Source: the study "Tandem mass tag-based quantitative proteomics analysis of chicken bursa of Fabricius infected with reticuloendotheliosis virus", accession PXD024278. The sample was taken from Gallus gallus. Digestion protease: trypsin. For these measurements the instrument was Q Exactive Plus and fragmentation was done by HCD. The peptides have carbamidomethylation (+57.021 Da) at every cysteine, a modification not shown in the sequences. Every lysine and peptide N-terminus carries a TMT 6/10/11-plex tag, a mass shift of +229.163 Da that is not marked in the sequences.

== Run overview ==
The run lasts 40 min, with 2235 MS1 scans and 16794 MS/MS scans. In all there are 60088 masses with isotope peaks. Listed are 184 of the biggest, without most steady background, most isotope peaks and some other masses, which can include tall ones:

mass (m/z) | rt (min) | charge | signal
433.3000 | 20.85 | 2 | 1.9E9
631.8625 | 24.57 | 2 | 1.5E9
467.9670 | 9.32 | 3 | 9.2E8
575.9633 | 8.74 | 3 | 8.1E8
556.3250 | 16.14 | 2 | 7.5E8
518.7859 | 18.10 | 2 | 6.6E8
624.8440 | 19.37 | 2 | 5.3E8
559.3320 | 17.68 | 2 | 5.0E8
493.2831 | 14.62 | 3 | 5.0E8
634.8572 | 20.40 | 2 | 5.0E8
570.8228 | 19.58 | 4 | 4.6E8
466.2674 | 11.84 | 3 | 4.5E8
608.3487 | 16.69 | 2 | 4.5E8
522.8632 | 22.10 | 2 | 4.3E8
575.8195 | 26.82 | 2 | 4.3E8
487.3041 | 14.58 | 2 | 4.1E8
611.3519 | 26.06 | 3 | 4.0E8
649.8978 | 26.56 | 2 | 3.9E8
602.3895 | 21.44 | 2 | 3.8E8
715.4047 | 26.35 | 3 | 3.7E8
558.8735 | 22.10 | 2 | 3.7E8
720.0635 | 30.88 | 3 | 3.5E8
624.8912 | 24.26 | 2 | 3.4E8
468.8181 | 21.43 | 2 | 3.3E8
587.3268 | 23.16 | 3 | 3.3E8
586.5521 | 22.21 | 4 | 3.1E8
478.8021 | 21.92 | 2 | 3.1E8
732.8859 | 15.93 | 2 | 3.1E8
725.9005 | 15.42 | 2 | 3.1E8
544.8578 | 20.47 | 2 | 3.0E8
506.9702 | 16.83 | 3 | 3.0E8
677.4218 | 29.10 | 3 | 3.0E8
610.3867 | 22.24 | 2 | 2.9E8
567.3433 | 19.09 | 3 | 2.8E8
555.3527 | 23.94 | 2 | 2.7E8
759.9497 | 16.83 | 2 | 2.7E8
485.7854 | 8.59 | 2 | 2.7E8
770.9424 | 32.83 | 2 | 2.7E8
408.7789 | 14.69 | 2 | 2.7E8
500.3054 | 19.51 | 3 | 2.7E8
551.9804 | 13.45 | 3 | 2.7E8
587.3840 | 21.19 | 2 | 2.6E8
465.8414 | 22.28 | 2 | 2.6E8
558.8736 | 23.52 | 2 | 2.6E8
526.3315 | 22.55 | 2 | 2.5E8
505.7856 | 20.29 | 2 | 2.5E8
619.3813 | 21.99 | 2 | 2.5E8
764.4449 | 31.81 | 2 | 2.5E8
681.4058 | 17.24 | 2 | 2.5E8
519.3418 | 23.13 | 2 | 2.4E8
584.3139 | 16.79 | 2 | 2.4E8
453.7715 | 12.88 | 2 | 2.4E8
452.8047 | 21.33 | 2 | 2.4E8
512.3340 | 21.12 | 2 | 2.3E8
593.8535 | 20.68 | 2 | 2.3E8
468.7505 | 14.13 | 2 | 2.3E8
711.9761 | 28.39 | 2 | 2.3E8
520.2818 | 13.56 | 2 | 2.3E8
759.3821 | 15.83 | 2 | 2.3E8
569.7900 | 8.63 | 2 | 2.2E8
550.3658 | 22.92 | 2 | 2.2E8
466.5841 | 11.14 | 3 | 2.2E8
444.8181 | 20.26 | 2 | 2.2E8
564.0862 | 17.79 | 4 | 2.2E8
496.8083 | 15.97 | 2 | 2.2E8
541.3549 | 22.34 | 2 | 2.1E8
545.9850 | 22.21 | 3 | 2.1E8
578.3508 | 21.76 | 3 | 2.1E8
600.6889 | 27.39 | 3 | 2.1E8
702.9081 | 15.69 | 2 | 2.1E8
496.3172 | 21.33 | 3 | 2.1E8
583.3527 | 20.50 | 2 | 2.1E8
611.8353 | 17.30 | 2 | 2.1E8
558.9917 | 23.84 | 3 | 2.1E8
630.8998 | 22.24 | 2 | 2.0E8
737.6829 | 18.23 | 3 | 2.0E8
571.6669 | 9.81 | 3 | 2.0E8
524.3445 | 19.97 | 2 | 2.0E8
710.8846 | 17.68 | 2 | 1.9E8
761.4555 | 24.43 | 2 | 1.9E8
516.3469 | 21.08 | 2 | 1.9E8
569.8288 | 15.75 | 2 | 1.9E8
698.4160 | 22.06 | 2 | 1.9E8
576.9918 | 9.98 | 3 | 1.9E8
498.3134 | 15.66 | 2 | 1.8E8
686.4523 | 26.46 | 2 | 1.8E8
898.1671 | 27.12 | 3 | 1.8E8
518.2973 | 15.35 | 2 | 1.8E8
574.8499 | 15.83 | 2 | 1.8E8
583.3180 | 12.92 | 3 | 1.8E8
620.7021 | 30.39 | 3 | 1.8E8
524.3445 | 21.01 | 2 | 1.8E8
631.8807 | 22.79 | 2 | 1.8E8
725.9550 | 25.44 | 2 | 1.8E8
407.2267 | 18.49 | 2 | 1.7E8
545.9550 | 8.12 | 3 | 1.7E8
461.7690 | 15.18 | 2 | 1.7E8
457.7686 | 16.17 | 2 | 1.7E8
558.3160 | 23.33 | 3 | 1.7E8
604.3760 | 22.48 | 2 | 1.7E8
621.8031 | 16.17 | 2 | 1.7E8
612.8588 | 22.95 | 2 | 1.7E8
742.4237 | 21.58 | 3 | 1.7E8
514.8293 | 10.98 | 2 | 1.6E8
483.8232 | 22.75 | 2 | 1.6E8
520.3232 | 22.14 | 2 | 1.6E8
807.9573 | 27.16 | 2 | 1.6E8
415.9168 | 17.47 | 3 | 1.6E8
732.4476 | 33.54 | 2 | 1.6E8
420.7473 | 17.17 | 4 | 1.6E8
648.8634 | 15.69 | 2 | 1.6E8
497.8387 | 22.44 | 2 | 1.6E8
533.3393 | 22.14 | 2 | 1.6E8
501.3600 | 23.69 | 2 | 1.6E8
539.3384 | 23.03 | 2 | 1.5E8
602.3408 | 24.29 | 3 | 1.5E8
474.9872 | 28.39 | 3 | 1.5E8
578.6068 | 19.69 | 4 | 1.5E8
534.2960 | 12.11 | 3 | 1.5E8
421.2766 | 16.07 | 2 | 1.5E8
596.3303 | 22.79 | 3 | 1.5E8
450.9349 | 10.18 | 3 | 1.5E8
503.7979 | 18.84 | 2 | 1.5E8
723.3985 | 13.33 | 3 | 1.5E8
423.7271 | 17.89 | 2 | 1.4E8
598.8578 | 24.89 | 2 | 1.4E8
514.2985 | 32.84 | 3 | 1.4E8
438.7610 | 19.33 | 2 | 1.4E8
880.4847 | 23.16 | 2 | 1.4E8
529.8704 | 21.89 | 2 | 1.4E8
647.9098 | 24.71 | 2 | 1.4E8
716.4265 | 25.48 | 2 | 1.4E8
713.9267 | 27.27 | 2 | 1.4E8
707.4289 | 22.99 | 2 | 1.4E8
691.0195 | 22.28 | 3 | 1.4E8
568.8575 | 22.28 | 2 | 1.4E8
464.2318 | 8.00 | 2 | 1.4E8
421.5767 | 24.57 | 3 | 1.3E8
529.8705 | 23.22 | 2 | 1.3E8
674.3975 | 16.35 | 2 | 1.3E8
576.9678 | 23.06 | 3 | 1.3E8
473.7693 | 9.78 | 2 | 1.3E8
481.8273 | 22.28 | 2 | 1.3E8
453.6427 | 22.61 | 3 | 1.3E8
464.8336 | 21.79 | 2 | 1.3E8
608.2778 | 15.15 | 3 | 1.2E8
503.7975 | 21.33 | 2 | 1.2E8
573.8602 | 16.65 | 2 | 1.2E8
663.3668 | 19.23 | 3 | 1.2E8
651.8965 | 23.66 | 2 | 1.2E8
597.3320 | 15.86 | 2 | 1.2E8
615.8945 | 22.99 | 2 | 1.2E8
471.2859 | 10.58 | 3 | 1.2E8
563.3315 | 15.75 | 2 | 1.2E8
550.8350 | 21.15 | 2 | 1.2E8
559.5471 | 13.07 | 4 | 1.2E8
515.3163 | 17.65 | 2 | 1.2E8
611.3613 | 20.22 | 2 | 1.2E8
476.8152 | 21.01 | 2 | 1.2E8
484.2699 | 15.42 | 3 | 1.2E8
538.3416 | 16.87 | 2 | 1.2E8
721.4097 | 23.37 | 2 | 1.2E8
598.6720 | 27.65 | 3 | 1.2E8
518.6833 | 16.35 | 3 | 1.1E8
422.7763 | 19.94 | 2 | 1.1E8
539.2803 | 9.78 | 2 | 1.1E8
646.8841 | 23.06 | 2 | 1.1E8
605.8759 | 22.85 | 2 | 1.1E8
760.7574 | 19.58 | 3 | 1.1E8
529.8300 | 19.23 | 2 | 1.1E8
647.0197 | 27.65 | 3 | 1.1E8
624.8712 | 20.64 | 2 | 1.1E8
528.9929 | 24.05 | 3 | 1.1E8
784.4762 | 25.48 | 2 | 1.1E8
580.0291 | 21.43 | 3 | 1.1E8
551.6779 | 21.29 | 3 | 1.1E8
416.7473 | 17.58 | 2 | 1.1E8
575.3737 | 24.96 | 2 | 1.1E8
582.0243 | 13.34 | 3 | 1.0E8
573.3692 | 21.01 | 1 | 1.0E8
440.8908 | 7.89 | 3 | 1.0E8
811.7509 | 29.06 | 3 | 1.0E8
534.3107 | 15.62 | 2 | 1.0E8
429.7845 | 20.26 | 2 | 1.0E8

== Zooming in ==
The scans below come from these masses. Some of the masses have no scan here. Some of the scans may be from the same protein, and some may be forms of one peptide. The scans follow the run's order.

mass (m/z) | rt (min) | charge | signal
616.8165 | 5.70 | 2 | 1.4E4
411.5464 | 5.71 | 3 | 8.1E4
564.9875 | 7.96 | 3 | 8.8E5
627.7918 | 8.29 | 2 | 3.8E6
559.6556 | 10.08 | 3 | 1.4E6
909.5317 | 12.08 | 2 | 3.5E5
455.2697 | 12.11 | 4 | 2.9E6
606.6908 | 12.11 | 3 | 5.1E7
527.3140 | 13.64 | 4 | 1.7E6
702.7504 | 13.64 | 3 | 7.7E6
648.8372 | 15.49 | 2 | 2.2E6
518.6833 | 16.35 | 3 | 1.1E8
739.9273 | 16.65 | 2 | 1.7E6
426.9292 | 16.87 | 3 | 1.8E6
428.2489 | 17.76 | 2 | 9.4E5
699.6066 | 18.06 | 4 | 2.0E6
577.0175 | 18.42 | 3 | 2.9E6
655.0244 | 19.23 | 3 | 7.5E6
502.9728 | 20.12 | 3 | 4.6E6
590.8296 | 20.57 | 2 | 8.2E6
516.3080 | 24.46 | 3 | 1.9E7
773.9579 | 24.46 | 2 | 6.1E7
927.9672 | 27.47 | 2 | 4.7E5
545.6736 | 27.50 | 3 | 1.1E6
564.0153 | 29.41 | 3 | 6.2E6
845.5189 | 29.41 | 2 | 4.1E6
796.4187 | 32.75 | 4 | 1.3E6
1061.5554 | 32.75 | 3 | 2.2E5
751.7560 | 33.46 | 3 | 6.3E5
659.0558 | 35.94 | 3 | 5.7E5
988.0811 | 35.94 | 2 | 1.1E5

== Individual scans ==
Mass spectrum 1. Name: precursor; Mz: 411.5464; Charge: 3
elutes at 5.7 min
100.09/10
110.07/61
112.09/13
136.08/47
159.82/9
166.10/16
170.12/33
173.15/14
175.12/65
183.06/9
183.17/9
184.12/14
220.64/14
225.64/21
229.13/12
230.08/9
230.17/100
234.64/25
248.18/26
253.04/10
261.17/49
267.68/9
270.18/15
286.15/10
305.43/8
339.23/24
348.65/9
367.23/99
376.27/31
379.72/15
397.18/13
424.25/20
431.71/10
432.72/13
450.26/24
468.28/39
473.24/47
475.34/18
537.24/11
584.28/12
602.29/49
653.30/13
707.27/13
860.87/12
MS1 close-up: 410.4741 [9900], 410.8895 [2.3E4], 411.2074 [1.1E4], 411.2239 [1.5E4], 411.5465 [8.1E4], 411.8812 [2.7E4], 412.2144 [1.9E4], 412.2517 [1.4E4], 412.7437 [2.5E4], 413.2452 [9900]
Peak annotations: 175.12 = y1+, 537.24 = y5+, 367.23 = b1+, 184.12 = b1++, 468.28 = b2+, 234.64 = b2++, 473.24 = y5-CH4SO+, 602.29 = y6-CH4SO+, 450.26 = b2-H2O+, 225.64 = b2-H2O++, 339.23 = a1+, 110.07 = imm. H, 112.09 = imm. R-NH3, 230.17 = intact tag
What it could be:
- HTVEGSAM[Oxidation]R | 0.85
Protein: Family with sequence similarity 83 member H (FAM83H, A0A1D5PUM9)

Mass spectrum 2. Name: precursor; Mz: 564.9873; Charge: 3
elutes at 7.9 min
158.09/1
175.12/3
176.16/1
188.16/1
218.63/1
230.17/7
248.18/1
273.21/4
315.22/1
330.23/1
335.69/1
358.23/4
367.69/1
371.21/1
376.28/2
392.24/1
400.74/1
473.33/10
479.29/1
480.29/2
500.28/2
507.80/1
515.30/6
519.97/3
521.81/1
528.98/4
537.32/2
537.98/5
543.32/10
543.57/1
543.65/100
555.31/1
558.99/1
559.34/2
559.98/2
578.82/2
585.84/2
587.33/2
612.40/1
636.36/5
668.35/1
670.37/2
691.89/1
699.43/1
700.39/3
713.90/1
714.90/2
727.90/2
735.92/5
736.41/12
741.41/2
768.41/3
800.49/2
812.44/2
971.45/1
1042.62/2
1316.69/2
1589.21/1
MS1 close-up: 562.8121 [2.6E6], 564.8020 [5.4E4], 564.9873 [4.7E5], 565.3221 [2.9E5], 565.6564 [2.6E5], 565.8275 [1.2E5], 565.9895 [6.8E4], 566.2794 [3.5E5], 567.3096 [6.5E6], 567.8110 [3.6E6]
Peak annotations: 376.28 = y1+, 473.33 = y2+, 315.22 = y3++, 480.29 = y7++, 358.23 = b1+, 587.33 = b3+, 612.40 = y3-NH3+, 699.43 = y4-NH3+, 800.49 = y5-NH3+, 400.74 = y5-NH3++, 1042.62 = y8-CH4SO+, 670.37 = b4-CH4SO+, 741.41 = b5-CH4SO+, 330.23 = a1+, 559.34 = a3+, 543.65 = p-CH4SO+++, 558.99 = p-H2O+++, 230.17 = intact tag
What it could be:
- QTQM[Oxidation]AATSRPK | 0.90
Protein: Heterochromatin protein 1-binding protein 3 (HP1BP3, Q5ZM33)

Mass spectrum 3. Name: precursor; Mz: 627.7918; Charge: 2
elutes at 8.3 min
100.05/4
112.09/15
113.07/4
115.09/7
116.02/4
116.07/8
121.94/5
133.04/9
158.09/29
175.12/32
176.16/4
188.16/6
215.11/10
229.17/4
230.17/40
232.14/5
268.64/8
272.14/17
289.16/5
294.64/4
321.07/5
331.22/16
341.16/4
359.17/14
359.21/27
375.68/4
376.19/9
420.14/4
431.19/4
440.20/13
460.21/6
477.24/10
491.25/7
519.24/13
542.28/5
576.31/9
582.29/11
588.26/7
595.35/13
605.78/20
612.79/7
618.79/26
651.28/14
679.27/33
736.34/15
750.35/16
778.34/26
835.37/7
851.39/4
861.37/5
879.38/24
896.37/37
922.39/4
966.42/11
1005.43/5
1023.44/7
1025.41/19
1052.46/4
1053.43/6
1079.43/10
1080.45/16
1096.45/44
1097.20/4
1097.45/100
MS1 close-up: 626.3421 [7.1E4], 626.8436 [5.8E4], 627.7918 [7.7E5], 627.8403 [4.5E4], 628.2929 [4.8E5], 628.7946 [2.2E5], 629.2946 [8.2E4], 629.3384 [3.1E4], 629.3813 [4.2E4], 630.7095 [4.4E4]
Peak annotations: 175.12 = y1+, 232.14 = y2+, 289.16 = y3+, 376.19 = y4+, 477.24 = y5+, 576.31 = y6+, 736.34 = y7+, 896.37 = y8+, 359.21 = b1+, 519.24 = b2+, 679.27 = b3+, 778.34 = b4+, 879.38 = b5+, 966.42 = b6+, 1023.44 = b7+, 158.09 = y1-NH3+, 215.11 = y2-NH3+, 272.14 = y3-NH3+, 359.17 = y4-NH3+, 460.21 = y5-NH3+, 861.37 = b5-H2O+, 1005.43 = b7-H2O+, 331.22 = a1+, 491.25 = a2+, 651.28 = a3+, 750.35 = a4+, 851.39 = a5+, 618.79 = p-H2O++, 321.07 = internal-CC, 420.14 = internal-CCV, 112.09 = imm. R-NH3, 133.04 = imm. C(cam), 230.17 = intact tag
What it could be:
- ECCVTSGGR | 0.99
Protein: U3 small nucleolar RNA-interacting protein 2 (RRP9, A0A8V1AIT4)

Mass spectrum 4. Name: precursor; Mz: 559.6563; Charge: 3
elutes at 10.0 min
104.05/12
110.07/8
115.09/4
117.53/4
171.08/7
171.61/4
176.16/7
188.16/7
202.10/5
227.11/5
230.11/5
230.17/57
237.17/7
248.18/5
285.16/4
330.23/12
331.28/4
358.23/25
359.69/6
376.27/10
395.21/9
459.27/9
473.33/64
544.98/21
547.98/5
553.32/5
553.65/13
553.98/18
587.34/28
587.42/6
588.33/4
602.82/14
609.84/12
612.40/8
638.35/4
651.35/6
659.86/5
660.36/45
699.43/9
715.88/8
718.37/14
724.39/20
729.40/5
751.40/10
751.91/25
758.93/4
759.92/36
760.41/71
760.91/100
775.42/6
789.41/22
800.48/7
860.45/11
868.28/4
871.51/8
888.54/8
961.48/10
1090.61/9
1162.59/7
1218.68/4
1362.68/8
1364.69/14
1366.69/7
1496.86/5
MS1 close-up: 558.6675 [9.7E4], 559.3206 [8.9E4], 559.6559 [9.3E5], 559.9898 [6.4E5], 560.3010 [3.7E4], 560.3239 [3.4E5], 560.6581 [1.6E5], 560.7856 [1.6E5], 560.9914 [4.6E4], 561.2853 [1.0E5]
Against scan 2, this peptide measures about 15.99 Da lighter. Shared peaks include scan 2's b1+, b3+, y1+ and y2+.
Peak annotations: 376.27 = y1+, 473.33 = y2+, 237.17 = y2++, 888.54 = y6+, 1090.61 = y8+, 1218.68 = y9+, 609.84 = y9++, 660.36 = y10++, 358.23 = b1+, 459.27 = b2+, 587.34 = b3+, 718.37 = b4+, 789.41 = b5+, 860.45 = b6+, 961.48 = b7+, 602.82 = b9++, 651.35 = b10++, 612.40 = y3-NH3+, 699.43 = y4-NH3+, 800.48 = y5-NH3+, 871.51 = y6-NH3+, 330.23 = a1+, 553.65 = p-H2O+++, 553.98 = p-NH3+++, 230.11 = internal-TQ, 104.05 = imm. M, 230.17 = intact tag
What it could be:
- QTQMAATSRPK | 0.99
Protein: Heterochromatin protein 1-binding protein 3 (HP1BP3, Q5ZM33)

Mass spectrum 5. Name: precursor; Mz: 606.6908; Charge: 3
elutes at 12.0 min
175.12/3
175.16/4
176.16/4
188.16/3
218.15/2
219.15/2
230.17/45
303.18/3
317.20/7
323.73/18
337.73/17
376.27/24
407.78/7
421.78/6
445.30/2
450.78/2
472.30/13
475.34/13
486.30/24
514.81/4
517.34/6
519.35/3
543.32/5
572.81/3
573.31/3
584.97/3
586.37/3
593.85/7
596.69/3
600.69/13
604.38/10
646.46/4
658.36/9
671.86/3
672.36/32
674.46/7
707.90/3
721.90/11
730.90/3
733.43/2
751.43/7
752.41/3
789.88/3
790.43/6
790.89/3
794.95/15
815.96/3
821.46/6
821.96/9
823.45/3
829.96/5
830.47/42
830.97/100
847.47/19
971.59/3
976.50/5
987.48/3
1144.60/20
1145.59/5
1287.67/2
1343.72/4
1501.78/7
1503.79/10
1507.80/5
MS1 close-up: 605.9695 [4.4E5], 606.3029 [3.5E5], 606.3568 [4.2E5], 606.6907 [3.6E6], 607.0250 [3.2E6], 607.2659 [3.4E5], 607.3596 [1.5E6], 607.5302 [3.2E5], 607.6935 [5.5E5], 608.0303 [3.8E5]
Peak annotations: 376.27 = y1+, 475.34 = y2+, 604.38 = y3+, 733.43 = y4+, 847.47 = y6+, 976.50 = y7+, 1144.60 = y9+, 572.81 = y9++, 751.43 = y10++, 317.20 = b1+, 674.46 = b2+, 337.73 = b2++, 421.78 = b4++, 971.59 = b5+, 486.30 = b5++, 514.81 = b6++, 543.32 = b7++, 1343.72 = b9+, 672.36 = b9++, 721.90 = b10++, 586.37 = y3-H2O+, 646.46 = a2+, 600.69 = p-H2O+++, 230.17 = intact tag, 573.31 = y9++ iso1
What it could be:
- SKPAEGGEEVK | 0.99
Protein: Heterochromatin protein 1-binding protein 3 (HP1BP3, Q5ZM33)

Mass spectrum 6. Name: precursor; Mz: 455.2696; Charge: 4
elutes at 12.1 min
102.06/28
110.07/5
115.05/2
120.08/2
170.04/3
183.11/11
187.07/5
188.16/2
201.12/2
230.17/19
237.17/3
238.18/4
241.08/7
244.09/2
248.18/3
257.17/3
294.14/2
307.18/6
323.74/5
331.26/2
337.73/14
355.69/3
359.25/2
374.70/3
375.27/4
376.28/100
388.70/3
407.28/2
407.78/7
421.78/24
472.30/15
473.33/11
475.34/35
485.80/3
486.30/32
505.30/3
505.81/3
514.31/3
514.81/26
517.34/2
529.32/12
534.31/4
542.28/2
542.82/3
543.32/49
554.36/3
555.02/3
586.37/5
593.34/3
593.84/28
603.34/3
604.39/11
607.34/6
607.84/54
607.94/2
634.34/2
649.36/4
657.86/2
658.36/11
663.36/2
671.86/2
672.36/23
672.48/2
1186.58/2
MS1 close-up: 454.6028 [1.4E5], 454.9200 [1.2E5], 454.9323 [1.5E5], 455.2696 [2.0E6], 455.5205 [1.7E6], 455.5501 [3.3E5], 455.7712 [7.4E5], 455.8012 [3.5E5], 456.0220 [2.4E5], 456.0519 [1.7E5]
Same neutral mass as scan 5, at another charge and at about the same time. Recurring here: scan 5's b4++, b5++, b6++, b7++, b9++, y1+, y2+ and y3+.
Peak annotations: 376.28 = y1+, 475.34 = y2+, 238.18 = y2++, 604.39 = y3+, 337.73 = b2++, 421.78 = b4++, 486.30 = b5++, 514.81 = b6++, 543.32 = b7++, 607.84 = b8++, 672.36 = b9++, 359.25 = y1-NH3+, 586.37 = y3-H2O+, 505.81 = b6-H2O++, 534.31 = b7-H2O++, 663.36 = b9-H2O++, 115.05 = internal-GG, 187.07 = internal-EG, 244.09 = internal-EGG, 102.06 = imm. E, 230.17 = intact tag
What it could be:
- SKPAEGGEEVK | 0.99
Protein: Heterochromatin protein 1-binding protein 3 (HP1BP3, Q5ZM33)

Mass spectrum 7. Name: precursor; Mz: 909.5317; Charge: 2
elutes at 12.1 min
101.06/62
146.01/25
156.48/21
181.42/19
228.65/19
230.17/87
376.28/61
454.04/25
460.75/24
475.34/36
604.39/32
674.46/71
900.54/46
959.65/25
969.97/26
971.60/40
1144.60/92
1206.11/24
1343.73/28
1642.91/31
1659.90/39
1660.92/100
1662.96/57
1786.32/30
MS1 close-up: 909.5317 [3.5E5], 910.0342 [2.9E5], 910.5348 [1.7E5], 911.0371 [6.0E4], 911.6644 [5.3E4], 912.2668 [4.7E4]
The same neutral mass as scan 6, at another charge and at about the same time. Recurring here: that scan's y1+, y2+ and y3+.
Peak annotations: 376.28 = y1+, 475.34 = y2+, 604.39 = y3+, 1144.60 = y9+, 674.46 = b2+, 971.60 = b5+, 1343.73 = b9+, 230.17 = intact tag
What it could be:
- SKPAEGGEEVK | 0.99
Protein: Heterochromatin protein 1-binding protein 3 (HP1BP3, Q5ZM33)

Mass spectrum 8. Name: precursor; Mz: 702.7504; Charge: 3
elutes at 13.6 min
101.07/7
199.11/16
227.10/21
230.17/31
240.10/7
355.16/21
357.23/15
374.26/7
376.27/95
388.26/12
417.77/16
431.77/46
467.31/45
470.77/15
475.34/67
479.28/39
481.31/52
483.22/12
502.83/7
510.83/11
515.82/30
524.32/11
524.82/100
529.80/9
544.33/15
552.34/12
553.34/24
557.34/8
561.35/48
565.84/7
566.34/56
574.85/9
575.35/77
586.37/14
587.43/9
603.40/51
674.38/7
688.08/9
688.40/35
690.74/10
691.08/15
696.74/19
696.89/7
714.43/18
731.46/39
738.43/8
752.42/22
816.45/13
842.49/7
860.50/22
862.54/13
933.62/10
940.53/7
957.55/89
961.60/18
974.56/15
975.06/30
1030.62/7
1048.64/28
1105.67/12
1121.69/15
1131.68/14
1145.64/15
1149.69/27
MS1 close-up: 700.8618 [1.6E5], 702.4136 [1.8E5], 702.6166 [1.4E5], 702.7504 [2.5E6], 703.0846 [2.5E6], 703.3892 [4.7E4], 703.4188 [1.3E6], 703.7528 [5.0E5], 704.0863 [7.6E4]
Peak annotations: 376.27 = y1+, 475.34 = y2+, 603.40 = y3+, 731.46 = y4+, 860.50 = y5+, 957.55 = y6+, 479.28 = y6++, 529.80 = y7++, 1145.64 = y8+, 587.43 = b1+, 388.26 = b3++, 862.54 = b4+, 431.77 = b4++, 961.60 = b5+, 481.31 = b5++, 1048.64 = b6+, 524.82 = b6++, 1149.69 = b7+, 575.35 = b7++, 688.40 = b9++, 752.42 = b10++, 816.45 = b11++, 586.37 = y3-NH3+, 714.43 = y4-NH3+, 842.49 = y5-H2O+, 940.53 = y6-NH3+, 470.77 = y6-NH3++, 1030.62 = b6-H2O+, 515.82 = b6-H2O++, 1131.68 = b7-H2O+, 566.34 = b7-H2O++, 933.62 = a5+, 1121.69 = a7+, 696.74 = p-H2O+++, 199.11 = internal-TP, 227.10 = internal-PE, 355.16 = internal-PEQ, 483.22 = internal-PEQQ, 101.07 = imm. Q, 230.17 = intact tag
What it could be:
- KSTSVSTPEQQVK | 0.99
Protein: Heterochromatin protein 1-binding protein 3 (HP1BP3, Q5ZM33)

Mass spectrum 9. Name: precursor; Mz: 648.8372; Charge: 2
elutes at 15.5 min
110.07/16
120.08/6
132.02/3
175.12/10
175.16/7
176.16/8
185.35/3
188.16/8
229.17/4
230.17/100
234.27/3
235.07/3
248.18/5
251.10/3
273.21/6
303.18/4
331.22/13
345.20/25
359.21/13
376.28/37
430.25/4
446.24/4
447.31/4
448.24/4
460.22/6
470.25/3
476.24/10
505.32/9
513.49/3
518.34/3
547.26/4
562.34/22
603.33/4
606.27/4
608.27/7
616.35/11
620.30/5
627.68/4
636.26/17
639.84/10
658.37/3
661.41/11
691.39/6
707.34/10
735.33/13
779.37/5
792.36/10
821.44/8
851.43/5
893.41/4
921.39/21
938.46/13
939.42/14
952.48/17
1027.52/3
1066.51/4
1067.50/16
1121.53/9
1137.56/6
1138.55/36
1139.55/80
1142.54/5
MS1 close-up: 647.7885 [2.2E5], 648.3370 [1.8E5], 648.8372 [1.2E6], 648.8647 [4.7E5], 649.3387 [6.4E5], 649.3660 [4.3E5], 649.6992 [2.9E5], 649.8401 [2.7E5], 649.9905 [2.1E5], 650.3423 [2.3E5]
Peak annotations: 376.28 = y1+, 505.32 = y2+, 562.34 = y3+, 661.41 = y4+, 821.44 = y5+, 952.48 = y6+, 345.20 = b1+, 476.24 = b2+, 636.26 = b3+, 735.33 = b4+, 792.36 = b5+, 921.39 = b6+, 448.24 = a2+, 608.27 = a3+, 707.34 = a4+, 893.41 = a6+, 639.84 = p-H2O++, 230.17 = intact tag
What it could be:
- DMCVGEK | 0.99
Protein: peptidylprolyl isomerase (FKBP14, A0A8V0X275)

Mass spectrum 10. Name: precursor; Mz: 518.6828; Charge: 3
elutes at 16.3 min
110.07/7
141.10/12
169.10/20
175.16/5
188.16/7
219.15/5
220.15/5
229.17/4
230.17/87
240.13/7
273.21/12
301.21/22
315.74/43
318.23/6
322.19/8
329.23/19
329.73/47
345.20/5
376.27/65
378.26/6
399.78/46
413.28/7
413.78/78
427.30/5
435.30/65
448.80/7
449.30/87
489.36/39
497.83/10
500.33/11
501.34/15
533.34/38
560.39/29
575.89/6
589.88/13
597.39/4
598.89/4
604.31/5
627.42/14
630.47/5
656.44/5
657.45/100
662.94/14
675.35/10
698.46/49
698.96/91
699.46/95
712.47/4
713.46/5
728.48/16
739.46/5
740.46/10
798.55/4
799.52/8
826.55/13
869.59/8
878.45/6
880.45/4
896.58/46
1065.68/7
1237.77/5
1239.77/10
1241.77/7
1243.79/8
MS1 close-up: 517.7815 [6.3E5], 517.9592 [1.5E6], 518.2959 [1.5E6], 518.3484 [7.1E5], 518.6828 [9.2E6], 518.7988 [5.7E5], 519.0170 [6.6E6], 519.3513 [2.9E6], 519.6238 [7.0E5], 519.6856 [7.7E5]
Peak annotations: 376.27 = y1+, 489.36 = y2+, 560.39 = y3+, 657.45 = y4+, 329.23 = y4++, 728.48 = y5+, 799.52 = y6+, 896.58 = y7+, 448.80 = y7++, 627.42 = y8++, 301.21 = b1+, 329.73 = b2++, 378.26 = b3++, 826.55 = b4+, 413.78 = b4++, 449.30 = b5++, 497.83 = b6++, 1065.68 = b7+, 533.34 = b7++, 589.88 = b8++, 273.21 = a1+, 630.47 = a2+, 798.55 = a4+, 141.10 = internal-PA-CO, 169.10 = internal-PA, 240.13 = internal-PAA, 597.39 = internal-KPAA, 230.17 = intact tag
What it could be:
- AKPAAPAIK | 0.99
Protein: Heterochromatin protein 1-binding protein 3 (HP1BP3, Q5ZM33)

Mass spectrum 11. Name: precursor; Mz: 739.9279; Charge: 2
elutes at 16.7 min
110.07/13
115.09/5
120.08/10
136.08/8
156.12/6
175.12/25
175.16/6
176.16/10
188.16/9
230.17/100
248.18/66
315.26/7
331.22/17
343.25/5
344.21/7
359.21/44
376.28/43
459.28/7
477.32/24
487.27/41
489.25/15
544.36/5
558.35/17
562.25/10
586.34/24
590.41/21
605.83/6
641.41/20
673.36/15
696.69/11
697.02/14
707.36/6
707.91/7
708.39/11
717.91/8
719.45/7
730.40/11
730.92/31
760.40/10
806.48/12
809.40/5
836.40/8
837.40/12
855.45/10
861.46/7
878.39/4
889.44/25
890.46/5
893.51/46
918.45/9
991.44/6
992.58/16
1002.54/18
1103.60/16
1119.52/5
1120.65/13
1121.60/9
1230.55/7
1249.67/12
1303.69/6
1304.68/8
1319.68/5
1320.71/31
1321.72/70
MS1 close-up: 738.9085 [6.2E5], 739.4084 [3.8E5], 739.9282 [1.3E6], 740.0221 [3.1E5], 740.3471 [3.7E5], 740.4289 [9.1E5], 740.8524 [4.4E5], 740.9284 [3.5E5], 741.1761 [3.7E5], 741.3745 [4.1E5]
Peak annotations: 376.28 = y1+, 477.32 = y2+, 590.41 = y3+, 719.45 = y4+, 806.48 = y5+, 893.51 = y6+, 992.58 = y7+, 1120.65 = y8+, 359.21 = b1+, 487.27 = b2+, 586.34 = b3+, 673.36 = b4+, 760.40 = b5+, 889.44 = b6+, 1002.54 = b7+, 331.22 = a1+, 459.28 = a2+, 558.35 = a3+, 861.46 = a6+, 730.92 = p-H2O++, 230.17 = intact tag
What it could be:
- EQVSSELTK | 0.99
Protein: Family with sequence similarity 83 member H (FAM83H, A0A1D5PUM9)

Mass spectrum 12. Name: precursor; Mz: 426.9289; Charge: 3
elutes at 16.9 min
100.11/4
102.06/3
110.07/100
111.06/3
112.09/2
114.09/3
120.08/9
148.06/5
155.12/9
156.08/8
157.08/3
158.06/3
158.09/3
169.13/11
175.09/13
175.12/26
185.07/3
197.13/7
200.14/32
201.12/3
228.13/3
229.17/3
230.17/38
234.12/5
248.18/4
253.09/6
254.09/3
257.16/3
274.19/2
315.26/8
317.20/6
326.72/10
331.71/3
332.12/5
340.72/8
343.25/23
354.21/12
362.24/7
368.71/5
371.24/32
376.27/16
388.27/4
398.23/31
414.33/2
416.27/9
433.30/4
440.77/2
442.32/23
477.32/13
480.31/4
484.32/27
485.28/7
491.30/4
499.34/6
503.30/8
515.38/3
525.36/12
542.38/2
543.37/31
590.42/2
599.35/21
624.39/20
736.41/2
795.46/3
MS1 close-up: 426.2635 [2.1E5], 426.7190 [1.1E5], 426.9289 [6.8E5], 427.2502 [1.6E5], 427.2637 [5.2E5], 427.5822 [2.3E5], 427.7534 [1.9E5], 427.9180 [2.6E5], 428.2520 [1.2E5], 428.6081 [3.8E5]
Peak annotations: 175.12 = y1+, 274.19 = y2+, 371.24 = y3+, 484.32 = y4+, 599.35 = y5+, 736.41 = y6+, 368.71 = y6++, 343.25 = b1+, 442.32 = b2+, 543.37 = b3+, 340.72 = b4++, 795.46 = b5+, 398.23 = b5++, 503.30 = b7++, 158.09 = y1-NH3+, 257.16 = y2-NH3+, 354.21 = y3-NH3+, 525.36 = b3-H2O+, 331.71 = b4-H2O++, 315.26 = a1+, 414.33 = a2+, 515.38 = a3+, 169.13 = internal-PV-CO, 197.13 = internal-PV, 201.12 = internal-VT, 253.09 = internal-HD, 110.07 = imm. H, 112.09 = imm. R-NH3, 230.17 = intact tag
What it could be:
- IVTHDIPVR | 0.99
Protein: Checkpoint protein (HUS1, A0A1D5PTJ5)

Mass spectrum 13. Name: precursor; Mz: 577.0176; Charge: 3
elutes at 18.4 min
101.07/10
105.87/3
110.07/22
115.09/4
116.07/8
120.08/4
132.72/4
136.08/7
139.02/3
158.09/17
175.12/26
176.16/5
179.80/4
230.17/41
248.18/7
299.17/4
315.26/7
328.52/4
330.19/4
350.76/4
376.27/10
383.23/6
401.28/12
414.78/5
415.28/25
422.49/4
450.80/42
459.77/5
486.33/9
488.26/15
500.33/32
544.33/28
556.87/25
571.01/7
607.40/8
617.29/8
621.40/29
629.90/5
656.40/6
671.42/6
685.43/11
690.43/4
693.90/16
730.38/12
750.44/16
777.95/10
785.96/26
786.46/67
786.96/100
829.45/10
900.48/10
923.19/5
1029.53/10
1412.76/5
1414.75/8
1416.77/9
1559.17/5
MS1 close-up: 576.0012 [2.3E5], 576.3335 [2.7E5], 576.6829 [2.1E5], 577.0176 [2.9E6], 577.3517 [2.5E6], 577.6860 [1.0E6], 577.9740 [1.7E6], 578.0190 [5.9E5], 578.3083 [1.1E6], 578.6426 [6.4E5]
Peak annotations: 175.12 = y1+, 488.26 = y4+, 617.29 = y5+, 730.38 = y6+, 829.45 = y7+, 900.48 = y8+, 1029.53 = y9+, 693.90 = y10++, 350.76 = b2++, 415.28 = b3++, 450.80 = b4++, 500.33 = b5++, 556.87 = b6++, 621.40 = b7++, 685.43 = b8++, 158.09 = y1-NH3+, 315.26 = a1+, 571.01 = p-H2O+++, 101.07 = imm. Q, 230.17 = intact tag
What it could be:
- LKEAVLEQQGR | 0.99
Protein: U3 small nucleolar RNA-interacting protein 2 (RRP9, A0A8V1AIT4)

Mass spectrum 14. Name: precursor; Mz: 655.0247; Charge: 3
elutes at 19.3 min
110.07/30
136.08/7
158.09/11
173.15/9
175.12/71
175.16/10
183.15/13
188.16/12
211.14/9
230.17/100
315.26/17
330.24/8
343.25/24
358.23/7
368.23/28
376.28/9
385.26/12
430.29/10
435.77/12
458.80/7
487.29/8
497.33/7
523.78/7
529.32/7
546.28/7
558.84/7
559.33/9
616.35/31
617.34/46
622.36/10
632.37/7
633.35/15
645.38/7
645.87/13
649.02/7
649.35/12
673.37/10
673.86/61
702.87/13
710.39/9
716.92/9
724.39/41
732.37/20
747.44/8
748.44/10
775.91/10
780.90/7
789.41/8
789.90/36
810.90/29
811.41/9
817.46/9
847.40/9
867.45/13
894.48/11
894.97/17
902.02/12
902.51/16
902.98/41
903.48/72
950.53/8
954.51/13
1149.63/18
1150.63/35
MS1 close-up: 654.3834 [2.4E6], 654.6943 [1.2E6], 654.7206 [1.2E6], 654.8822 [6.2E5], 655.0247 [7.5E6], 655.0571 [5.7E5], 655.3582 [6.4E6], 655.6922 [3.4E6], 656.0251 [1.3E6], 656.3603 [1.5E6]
Peak annotations: 175.12 = y1+, 385.26 = y3+, 617.34 = y5+, 732.37 = y6+, 847.40 = y7+, 702.87 = y10++, 810.90 = y12++, 343.25 = b1+, 430.29 = b2+, 559.33 = b3+, 458.80 = b4++, 558.84 = b6++, 616.35 = b7++, 673.86 = b8++, 724.39 = b9++, 789.90 = b10++, 894.97 = b12++, 158.09 = y1-NH3+, 368.23 = y3-NH3+, 780.90 = b10-H2O++, 315.26 = a1+, 649.02 = p-H2O+++, 649.35 = p-NH3+++, 183.15 = internal-PI-CO, 211.14 = internal-PI, 645.38 = internal-SEKA, 673.37 = internal-KAED, 230.17 = intact tag
What it could be:
- LSEKAEDDTMPIR | 0.99
Protein: Heterochromatin protein 1-binding protein 3 (HP1BP3, Q5ZM33)

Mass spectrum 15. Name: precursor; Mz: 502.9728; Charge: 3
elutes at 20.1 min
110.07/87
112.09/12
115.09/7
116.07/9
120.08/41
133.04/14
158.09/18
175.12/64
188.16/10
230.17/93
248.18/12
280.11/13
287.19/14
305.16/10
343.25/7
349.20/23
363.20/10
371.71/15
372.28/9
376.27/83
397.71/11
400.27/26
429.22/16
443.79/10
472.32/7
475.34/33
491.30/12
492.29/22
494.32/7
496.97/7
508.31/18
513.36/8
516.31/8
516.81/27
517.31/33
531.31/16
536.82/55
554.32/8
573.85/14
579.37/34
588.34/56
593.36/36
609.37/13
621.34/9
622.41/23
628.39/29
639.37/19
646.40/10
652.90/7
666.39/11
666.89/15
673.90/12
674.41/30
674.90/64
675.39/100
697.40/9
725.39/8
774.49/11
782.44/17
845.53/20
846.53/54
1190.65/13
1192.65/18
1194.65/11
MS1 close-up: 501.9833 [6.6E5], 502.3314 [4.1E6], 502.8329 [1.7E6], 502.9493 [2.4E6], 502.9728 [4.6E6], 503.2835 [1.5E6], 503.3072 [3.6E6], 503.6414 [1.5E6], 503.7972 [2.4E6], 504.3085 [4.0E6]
Peak annotations: 175.12 = y1+, 492.29 = y4+, 621.34 = y5+, 554.32 = y7++, 287.19 = b1+, 400.27 = b2+, 443.79 = b4++, 508.31 = b5++, 536.82 = b6++, 593.36 = b7++, 158.09 = y1-NH3+, 305.16 = y2-NH3+, 372.28 = a2+, 496.97 = p-H2O+++, 112.09 = imm. R-NH3, 120.08 = imm. F, 230.17 = intact tag
What it could be:
- GLKEEGLFR | 0.99
Protein: Rho GTPase-activating protein 24 (ARHGAP24, A0A8V0XM50)

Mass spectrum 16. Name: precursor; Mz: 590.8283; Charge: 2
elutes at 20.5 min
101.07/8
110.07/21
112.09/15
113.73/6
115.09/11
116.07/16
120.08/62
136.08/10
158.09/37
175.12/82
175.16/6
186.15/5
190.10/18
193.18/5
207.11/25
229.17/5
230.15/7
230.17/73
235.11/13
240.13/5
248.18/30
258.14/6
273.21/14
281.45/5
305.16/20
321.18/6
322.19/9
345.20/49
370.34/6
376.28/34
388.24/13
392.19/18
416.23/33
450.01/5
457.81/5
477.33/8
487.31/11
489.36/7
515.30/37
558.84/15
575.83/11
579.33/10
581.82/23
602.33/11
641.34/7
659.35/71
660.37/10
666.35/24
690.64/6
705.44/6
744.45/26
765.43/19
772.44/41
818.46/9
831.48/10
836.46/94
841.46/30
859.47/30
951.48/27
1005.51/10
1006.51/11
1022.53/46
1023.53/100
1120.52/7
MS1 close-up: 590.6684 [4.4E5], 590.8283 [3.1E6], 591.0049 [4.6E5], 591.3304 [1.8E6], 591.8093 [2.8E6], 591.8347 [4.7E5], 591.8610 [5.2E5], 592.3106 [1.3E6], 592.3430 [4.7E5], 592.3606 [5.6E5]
Peak annotations: 175.12 = y1+, 322.19 = y2+, 579.33 = y5+, 666.35 = y6+, 765.43 = y7+, 836.46 = y8+, 345.20 = b1+, 416.23 = b2+, 515.30 = b3+, 602.33 = b4+, 659.35 = b5+, 772.44 = b6+, 859.47 = b7+, 158.09 = y1-NH3+, 305.16 = y2-NH3+, 392.19 = y3-NH3+, 818.46 = y8-H2O+, 641.34 = b5-H2O+, 841.46 = b7-H2O+, 388.24 = a2+, 487.31 = a3+, 744.45 = a6+, 831.48 = a7+, 581.82 = p-H2O++, 207.11 = internal-SF-CO, 235.11 = internal-SF, 240.13 = internal-AVS-H2O, 258.14 = internal-AVS, 112.09 = imm. R-NH3, 120.08 = imm. F, 230.17 = intact tag
What it could be:
- DAVSGLSFR | 0.99
Protein: U3 small nucleolar RNA-interacting protein 2 (RRP9, A0A8V1AIT4)

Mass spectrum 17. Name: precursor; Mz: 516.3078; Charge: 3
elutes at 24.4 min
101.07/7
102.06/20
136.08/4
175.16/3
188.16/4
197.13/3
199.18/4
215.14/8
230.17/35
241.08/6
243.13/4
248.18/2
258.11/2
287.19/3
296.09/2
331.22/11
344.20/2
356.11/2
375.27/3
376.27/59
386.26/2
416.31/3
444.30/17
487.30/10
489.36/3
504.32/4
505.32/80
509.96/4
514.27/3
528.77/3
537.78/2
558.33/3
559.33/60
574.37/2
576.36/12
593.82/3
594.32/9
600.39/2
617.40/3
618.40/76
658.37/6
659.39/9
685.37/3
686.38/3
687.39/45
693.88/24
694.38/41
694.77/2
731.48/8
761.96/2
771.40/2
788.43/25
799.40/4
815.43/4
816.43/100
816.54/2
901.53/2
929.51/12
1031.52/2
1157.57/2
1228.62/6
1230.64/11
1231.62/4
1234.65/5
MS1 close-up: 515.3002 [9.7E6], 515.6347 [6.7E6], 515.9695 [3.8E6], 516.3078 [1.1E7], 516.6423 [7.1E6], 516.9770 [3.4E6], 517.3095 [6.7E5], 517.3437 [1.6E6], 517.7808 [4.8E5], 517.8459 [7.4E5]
Peak annotations: 376.27 = y1+, 505.32 = y2+, 618.40 = y3+, 731.48 = y4+, 331.22 = b1+, 444.30 = b2+, 559.33 = b3+, 687.39 = b4+, 816.43 = b5+, 929.51 = b6+, 487.30 = y2-H2O+, 600.39 = y3-H2O+, 799.40 = b5-NH3+, 416.31 = a2+, 659.39 = a4+, 788.43 = a5+, 215.14 = internal-EI-CO, 243.13 = internal-EI, 258.11 = internal-QE, 101.07 = imm. Q, 102.06 = imm. E, 230.17 = intact tag
What it could be:
- TIDQEILEK | 0.99
Protein: N-acetylglucosamine-6-sulfatase (GNS, F1NI04)

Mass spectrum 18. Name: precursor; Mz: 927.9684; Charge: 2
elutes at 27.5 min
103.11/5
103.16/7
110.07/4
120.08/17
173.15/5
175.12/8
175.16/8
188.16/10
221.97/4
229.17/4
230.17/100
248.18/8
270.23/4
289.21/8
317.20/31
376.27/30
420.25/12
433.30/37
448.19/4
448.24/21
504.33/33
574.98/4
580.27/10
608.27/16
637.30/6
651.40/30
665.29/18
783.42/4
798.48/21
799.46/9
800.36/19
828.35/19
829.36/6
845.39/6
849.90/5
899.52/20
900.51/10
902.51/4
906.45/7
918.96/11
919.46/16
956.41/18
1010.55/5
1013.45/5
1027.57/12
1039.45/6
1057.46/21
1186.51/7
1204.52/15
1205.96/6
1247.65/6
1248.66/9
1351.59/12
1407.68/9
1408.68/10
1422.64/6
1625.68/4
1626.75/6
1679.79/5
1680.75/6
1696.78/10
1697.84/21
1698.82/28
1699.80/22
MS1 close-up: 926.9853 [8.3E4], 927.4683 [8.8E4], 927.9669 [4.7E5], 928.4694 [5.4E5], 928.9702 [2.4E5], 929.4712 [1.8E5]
Peak annotations: 376.27 = y1+, 433.30 = y2+, 504.33 = y3+, 651.40 = y4+, 798.48 = y5+, 899.52 = y6+, 1027.57 = y7+, 1247.65 = y9+, 1407.68 = y10+, 317.20 = b1+, 448.24 = b2+, 608.27 = b3+, 665.29 = b4+, 828.35 = b5+, 956.41 = b6+, 1057.46 = b7+, 1204.52 = b8+, 1351.59 = b9+, 1422.64 = b10+, 1010.55 = y7-NH3+, 1039.45 = b7-H2O+, 1186.51 = b8-H2O+, 289.21 = a1+, 420.25 = a2+, 580.27 = a3+, 637.30 = a4+, 800.36 = a5+, 918.96 = p-H2O++, 919.46 = p-NH3++, 120.08 = imm. F, 230.17 = intact tag, 1248.66 = y9+ iso1, 1408.68 = y10+ iso1
What it could be:
- SMCGYQTFFAGK | 0.99
Protein: N-acetylglucosamine-6-sulfatase (GNS, F1NI04)

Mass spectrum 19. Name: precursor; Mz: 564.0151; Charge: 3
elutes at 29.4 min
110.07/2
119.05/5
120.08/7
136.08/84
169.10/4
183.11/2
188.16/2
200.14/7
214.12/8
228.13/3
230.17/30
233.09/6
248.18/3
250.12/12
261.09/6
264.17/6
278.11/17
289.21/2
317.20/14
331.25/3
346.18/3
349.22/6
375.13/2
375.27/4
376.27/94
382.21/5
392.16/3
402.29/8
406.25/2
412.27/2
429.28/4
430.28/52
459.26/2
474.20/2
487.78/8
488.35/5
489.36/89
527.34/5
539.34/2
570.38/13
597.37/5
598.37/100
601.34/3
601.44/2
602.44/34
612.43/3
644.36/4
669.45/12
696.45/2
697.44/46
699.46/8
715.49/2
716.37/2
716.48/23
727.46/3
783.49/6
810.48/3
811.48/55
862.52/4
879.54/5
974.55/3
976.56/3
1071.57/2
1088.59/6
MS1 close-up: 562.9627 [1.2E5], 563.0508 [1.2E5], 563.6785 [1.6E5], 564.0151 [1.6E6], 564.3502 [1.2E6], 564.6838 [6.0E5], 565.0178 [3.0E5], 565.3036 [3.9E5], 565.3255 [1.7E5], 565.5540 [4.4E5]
Peak annotations: 376.27 = y1+, 489.36 = y2+, 602.44 = y3+, 716.48 = y4+, 879.54 = y5+, 317.20 = b1+, 430.28 = b2+, 527.34 = b3+, 598.37 = b4+, 697.44 = b5+, 811.48 = b6+, 974.55 = b7+, 1088.59 = b8+, 699.46 = y4-NH3+, 862.52 = y5-NH3+, 976.56 = y6-NH3+, 412.27 = b2-H2O+, 1071.57 = b8-NH3+, 289.21 = a1+, 402.29 = a2+, 570.38 = a4+, 669.45 = a5+, 783.49 = a6+, 169.10 = internal-PA, 200.14 = internal-NL-CO, 214.12 = internal-VN, 228.13 = internal-NL, 250.12 = internal-NY-CO, 278.11 = internal-NY, 382.21 = internal-PAVN, 392.16 = internal-NYN, 136.08 = imm. Y, 230.17 = intact tag
What it could be:
- SLPAVNYNLLK | 0.99
Protein: Rho GTPase-activating protein 24 (ARHGAP24, A0A8V0XM50)

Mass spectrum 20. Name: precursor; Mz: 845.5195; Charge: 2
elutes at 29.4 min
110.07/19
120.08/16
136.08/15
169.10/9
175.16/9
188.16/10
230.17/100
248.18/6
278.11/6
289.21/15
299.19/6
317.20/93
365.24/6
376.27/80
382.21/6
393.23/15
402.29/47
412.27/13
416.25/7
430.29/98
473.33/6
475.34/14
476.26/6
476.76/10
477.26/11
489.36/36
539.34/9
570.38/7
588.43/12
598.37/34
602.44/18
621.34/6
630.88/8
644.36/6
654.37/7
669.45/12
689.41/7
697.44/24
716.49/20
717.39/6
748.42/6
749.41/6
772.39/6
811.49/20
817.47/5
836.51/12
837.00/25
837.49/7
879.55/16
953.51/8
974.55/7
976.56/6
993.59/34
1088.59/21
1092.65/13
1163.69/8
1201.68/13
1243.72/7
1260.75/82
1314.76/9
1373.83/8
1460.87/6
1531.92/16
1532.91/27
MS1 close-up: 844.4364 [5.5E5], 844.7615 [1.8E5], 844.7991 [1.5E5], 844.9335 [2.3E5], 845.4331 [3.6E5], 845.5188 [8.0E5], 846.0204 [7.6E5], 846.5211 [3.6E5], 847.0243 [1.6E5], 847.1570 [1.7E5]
Same neutral mass as scan 19, at another charge and at about the same time. Shared peaks include scan 19's b6+, b7+, b8+, y1+, y2+, y3+, y4+ and y5+.
Peak annotations: 376.27 = y1+, 489.36 = y2+, 602.44 = y3+, 716.49 = y4+, 879.55 = y5+, 993.59 = y6+, 1092.65 = y7+, 1163.69 = y8+, 1260.75 = y9+, 630.88 = y9++, 1373.83 = y10+, 317.20 = b1+, 430.29 = b2+, 598.37 = b4+, 697.44 = b5+, 811.49 = b6+, 974.55 = b7+, 1088.59 = b8+, 1201.68 = b9+, 1314.76 = b10+, 976.56 = y6-NH3+, 1243.72 = y9-NH3+, 412.27 = b2-H2O+, 289.21 = a1+, 402.29 = a2+, 570.38 = a4+, 669.45 = a5+, 836.51 = p-H2O++, 837.00 = p-NH3++, 169.10 = internal-PA, 278.11 = internal-NY, 382.21 = internal-PAVN, 136.08 = imm. Y, 230.17 = intact tag
What it could be:
- SLPAVNYNLLK | 0.99
Protein: Rho GTPase-activating protein 24 (ARHGAP24, A0A8V0XM50)

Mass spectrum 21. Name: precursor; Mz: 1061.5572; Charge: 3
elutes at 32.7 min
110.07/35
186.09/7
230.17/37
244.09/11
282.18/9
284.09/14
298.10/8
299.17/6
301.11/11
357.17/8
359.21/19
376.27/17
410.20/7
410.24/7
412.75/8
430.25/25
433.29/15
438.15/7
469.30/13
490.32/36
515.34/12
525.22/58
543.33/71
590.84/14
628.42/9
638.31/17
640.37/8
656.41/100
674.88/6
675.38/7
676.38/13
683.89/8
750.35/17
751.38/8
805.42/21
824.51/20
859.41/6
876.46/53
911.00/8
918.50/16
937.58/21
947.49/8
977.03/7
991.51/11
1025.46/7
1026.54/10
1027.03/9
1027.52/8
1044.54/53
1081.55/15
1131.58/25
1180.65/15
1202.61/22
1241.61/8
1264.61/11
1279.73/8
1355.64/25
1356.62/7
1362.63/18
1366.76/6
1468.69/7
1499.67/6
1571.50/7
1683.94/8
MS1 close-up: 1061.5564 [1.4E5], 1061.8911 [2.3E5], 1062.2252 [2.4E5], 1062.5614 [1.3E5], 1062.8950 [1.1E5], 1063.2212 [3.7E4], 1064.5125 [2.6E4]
Peak annotations: 376.27 = y1+, 490.32 = y2+, 876.46 = y6+, 947.49 = y7+, 1044.54 = y8+, 1131.58 = y9+, 1202.61 = y10+, 1362.63 = y11+, 750.35 = y12++, 859.41 = y14++, 359.21 = b1+, 430.25 = b2+, 543.33 = b3+, 656.41 = b4+, 824.51 = b6+, 937.58 = b7+, 1180.65 = b9+, 1279.73 = b10+, 1366.76 = b11+, 1683.94 = b14+, 911.00 = b15++, 1026.54 = b17++, 1027.52 = y8-NH3+, 515.34 = a3+, 628.42 = a4+, 244.09 = internal-QD, 282.18 = internal-LPA, 298.10 = internal-HC, 357.17 = internal-LQD, 110.07 = imm. H, 230.17 = intact tag
What it could be:
- EALLPALQDVSVAFHCASPAPSSDNK | 0.99
Protein: Sterol-4-alpha-carboxylate 3-dehydrogenase, decarboxylating (NSDHL, A0A8V0YP23)

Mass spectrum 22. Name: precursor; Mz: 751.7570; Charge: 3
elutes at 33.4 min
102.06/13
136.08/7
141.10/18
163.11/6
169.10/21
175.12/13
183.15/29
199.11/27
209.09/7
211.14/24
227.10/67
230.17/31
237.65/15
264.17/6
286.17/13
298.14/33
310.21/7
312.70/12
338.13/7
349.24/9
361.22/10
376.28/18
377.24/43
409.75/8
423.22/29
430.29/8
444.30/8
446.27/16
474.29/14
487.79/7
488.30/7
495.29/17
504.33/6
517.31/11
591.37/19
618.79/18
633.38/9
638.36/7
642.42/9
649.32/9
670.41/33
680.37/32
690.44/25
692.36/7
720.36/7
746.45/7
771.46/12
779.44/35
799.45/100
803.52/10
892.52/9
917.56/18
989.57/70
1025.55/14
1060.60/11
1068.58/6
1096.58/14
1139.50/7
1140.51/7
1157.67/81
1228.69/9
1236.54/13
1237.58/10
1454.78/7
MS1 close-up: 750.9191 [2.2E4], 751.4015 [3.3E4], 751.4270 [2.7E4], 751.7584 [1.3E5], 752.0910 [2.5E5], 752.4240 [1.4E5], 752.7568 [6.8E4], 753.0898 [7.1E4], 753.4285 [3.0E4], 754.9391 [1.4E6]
Peak annotations: 175.12 = y1+, 446.27 = y4+, 517.31 = y5+, 680.37 = y6+, 779.44 = y7+, 892.52 = y8+, 989.57 = y9+, 495.29 = y9++, 1060.60 = y10+, 1157.67 = y11+, 1228.69 = y12+, 377.24 = b1+, 474.29 = b2+, 670.41 = b4+, 799.45 = b5+, 1025.55 = b7+, 1096.58 = b8+, 349.24 = a1+, 642.42 = a4+, 771.46 = a5+, 1068.58 = a8+, 141.10 = internal-AP-CO, 169.10 = internal-AP, 183.15 = internal-PI-CO, 199.11 = internal-EP-CO, 209.09 = internal-EP-H2O, 211.14 = internal-PI, 227.10 = internal-EP, 298.14 = internal-PEA, 310.21 = internal-PIV, 423.22 = internal-PPVE, 649.32 = internal-PPVEPE, 102.06 = imm. E, 136.08 = imm. Y, 230.17 = intact tag
What it could be:
- FPPVEPEAPAPIVYASIAR | 0.99
Protein: Docking protein 3 (DOK3, A3R064)

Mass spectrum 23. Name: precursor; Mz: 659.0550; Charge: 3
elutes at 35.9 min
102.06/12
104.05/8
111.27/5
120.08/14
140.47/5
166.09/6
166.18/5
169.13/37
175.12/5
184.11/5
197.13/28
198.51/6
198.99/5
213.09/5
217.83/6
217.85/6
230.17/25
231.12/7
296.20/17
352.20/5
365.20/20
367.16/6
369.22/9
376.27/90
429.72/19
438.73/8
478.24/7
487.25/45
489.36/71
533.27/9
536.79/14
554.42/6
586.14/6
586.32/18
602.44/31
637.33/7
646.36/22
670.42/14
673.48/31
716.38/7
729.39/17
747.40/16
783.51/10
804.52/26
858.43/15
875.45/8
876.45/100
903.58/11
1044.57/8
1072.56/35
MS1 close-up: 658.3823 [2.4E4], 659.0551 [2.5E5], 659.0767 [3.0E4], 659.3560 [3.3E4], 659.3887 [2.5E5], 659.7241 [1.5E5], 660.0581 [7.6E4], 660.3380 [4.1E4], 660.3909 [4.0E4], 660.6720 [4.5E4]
Peak annotations: 376.27 = y1+, 489.36 = y2+, 602.44 = y3+, 673.48 = y4+, 804.52 = y5+, 903.58 = y6+, 533.27 = b3+, 646.36 = b4+, 747.40 = b5+, 876.45 = b6+, 1072.56 = b8+, 729.39 = b5-H2O+, 858.43 = b6-H2O+, 1044.57 = a8+, 169.13 = internal-PV-CO, 197.13 = internal-PV, 231.12 = internal-VM, 296.20 = internal-PVV, 102.06 = imm. E, 104.05 = imm. M, 230.17 = intact tag
What it could be:
- DSTLTEPVVMALLK | 0.99
Protein: Protein phosphatase 2 regulatory subunit B'gamma (PPP2R5C, A0A3Q2U021)

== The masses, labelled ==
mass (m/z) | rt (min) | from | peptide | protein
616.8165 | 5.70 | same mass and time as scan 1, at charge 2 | HTVEGSAM[Oxidation]R | FAM83H
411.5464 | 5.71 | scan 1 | HTVEGSAM[Oxidation]R | FAM83H
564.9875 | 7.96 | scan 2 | QTQM[Oxidation]AATSRPK | HP1BP3
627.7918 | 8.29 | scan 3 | ECCVTSGGR | RRP9
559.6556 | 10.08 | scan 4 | QTQMAATSRPK | HP1BP3
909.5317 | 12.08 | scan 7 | SKPAEGGEEVK | HP1BP3
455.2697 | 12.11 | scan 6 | SKPAEGGEEVK | HP1BP3
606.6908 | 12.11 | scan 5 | SKPAEGGEEVK | HP1BP3
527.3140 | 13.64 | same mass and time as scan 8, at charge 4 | KSTSVSTPEQQVK | HP1BP3
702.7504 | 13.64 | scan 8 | KSTSVSTPEQQVK | HP1BP3
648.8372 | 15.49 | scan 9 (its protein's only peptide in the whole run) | DMCVGEK | FKBP14 (rests on one peptide)
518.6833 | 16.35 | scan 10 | AKPAAPAIK | HP1BP3
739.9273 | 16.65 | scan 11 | EQVSSELTK | FAM83H
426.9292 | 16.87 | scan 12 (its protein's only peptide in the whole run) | IVTHDIPVR | HUS1 (rests on one peptide)
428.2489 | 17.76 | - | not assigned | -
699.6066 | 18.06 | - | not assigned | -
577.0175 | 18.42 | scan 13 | LKEAVLEQQGR | RRP9
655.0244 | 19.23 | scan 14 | LSEKAEDDTMPIR | HP1BP3
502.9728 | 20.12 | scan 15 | GLKEEGLFR | ARHGAP24
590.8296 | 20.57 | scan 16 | DAVSGLSFR | RRP9
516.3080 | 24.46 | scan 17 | TIDQEILEK | GNS
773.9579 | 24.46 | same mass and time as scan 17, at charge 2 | TIDQEILEK | GNS
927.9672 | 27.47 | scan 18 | SMCGYQTFFAGK | GNS
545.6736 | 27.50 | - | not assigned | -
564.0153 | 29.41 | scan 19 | SLPAVNYNLLK | ARHGAP24
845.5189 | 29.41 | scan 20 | SLPAVNYNLLK | ARHGAP24
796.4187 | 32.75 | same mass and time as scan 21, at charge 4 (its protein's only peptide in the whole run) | EALLPALQDVSVAFHCASPAPSSDNK | NSDHL (rests on one peptide)
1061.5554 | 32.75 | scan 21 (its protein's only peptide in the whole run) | EALLPALQDVSVAFHCASPAPSSDNK | NSDHL (rests on one peptide)
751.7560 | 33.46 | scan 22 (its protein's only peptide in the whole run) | FPPVEPEAPAPIVYASIAR | DOK3 (rests on one peptide)
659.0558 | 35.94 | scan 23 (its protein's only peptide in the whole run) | DSTLTEPVVMALLK | PPP2R5C (rests on one peptide)
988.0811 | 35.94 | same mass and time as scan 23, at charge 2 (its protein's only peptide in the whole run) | DSTLTEPVVMALLK | PPP2R5C (rests on one peptide)

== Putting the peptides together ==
- Scans 1 and 11: 2 peptides of Family with sequence similarity 83 member H (FAM83H, A0A1D5PUM9). These scans cover residues 350-358 and 694-702 of its 1133 residues.
- Scans 2, 4, 5, 6, 7, 8, 10 and 14: 5 peptides of Heterochromatin protein 1-binding protein 3 (HP1BP3, Q5ZM33). These scans cover residues 30-42, 55-65, 151-161, 247-259 and 514-522 of its 559 residues.
- Scans 3, 13 and 16: 3 peptides of U3 small nucleolar RNA-interacting protein 2 (RRP9, A0A8V1AIT4). These scans cover residues 111-121, 241-249 and 294-302 of its 479 residues.
- Scans 15, 19 and 20: 2 peptides of Rho GTPase-activating protein 24 (ARHGAP24, A0A8V0XM50). These scans cover residues 257-265 and 345-355 of its 836 residues.
- Scans 17 and 18: 2 peptides of N-acetylglucosamine-6-sulfatase (GNS, F1NI04). These scans cover residues 122-133 and 478-486 of its 538 residues.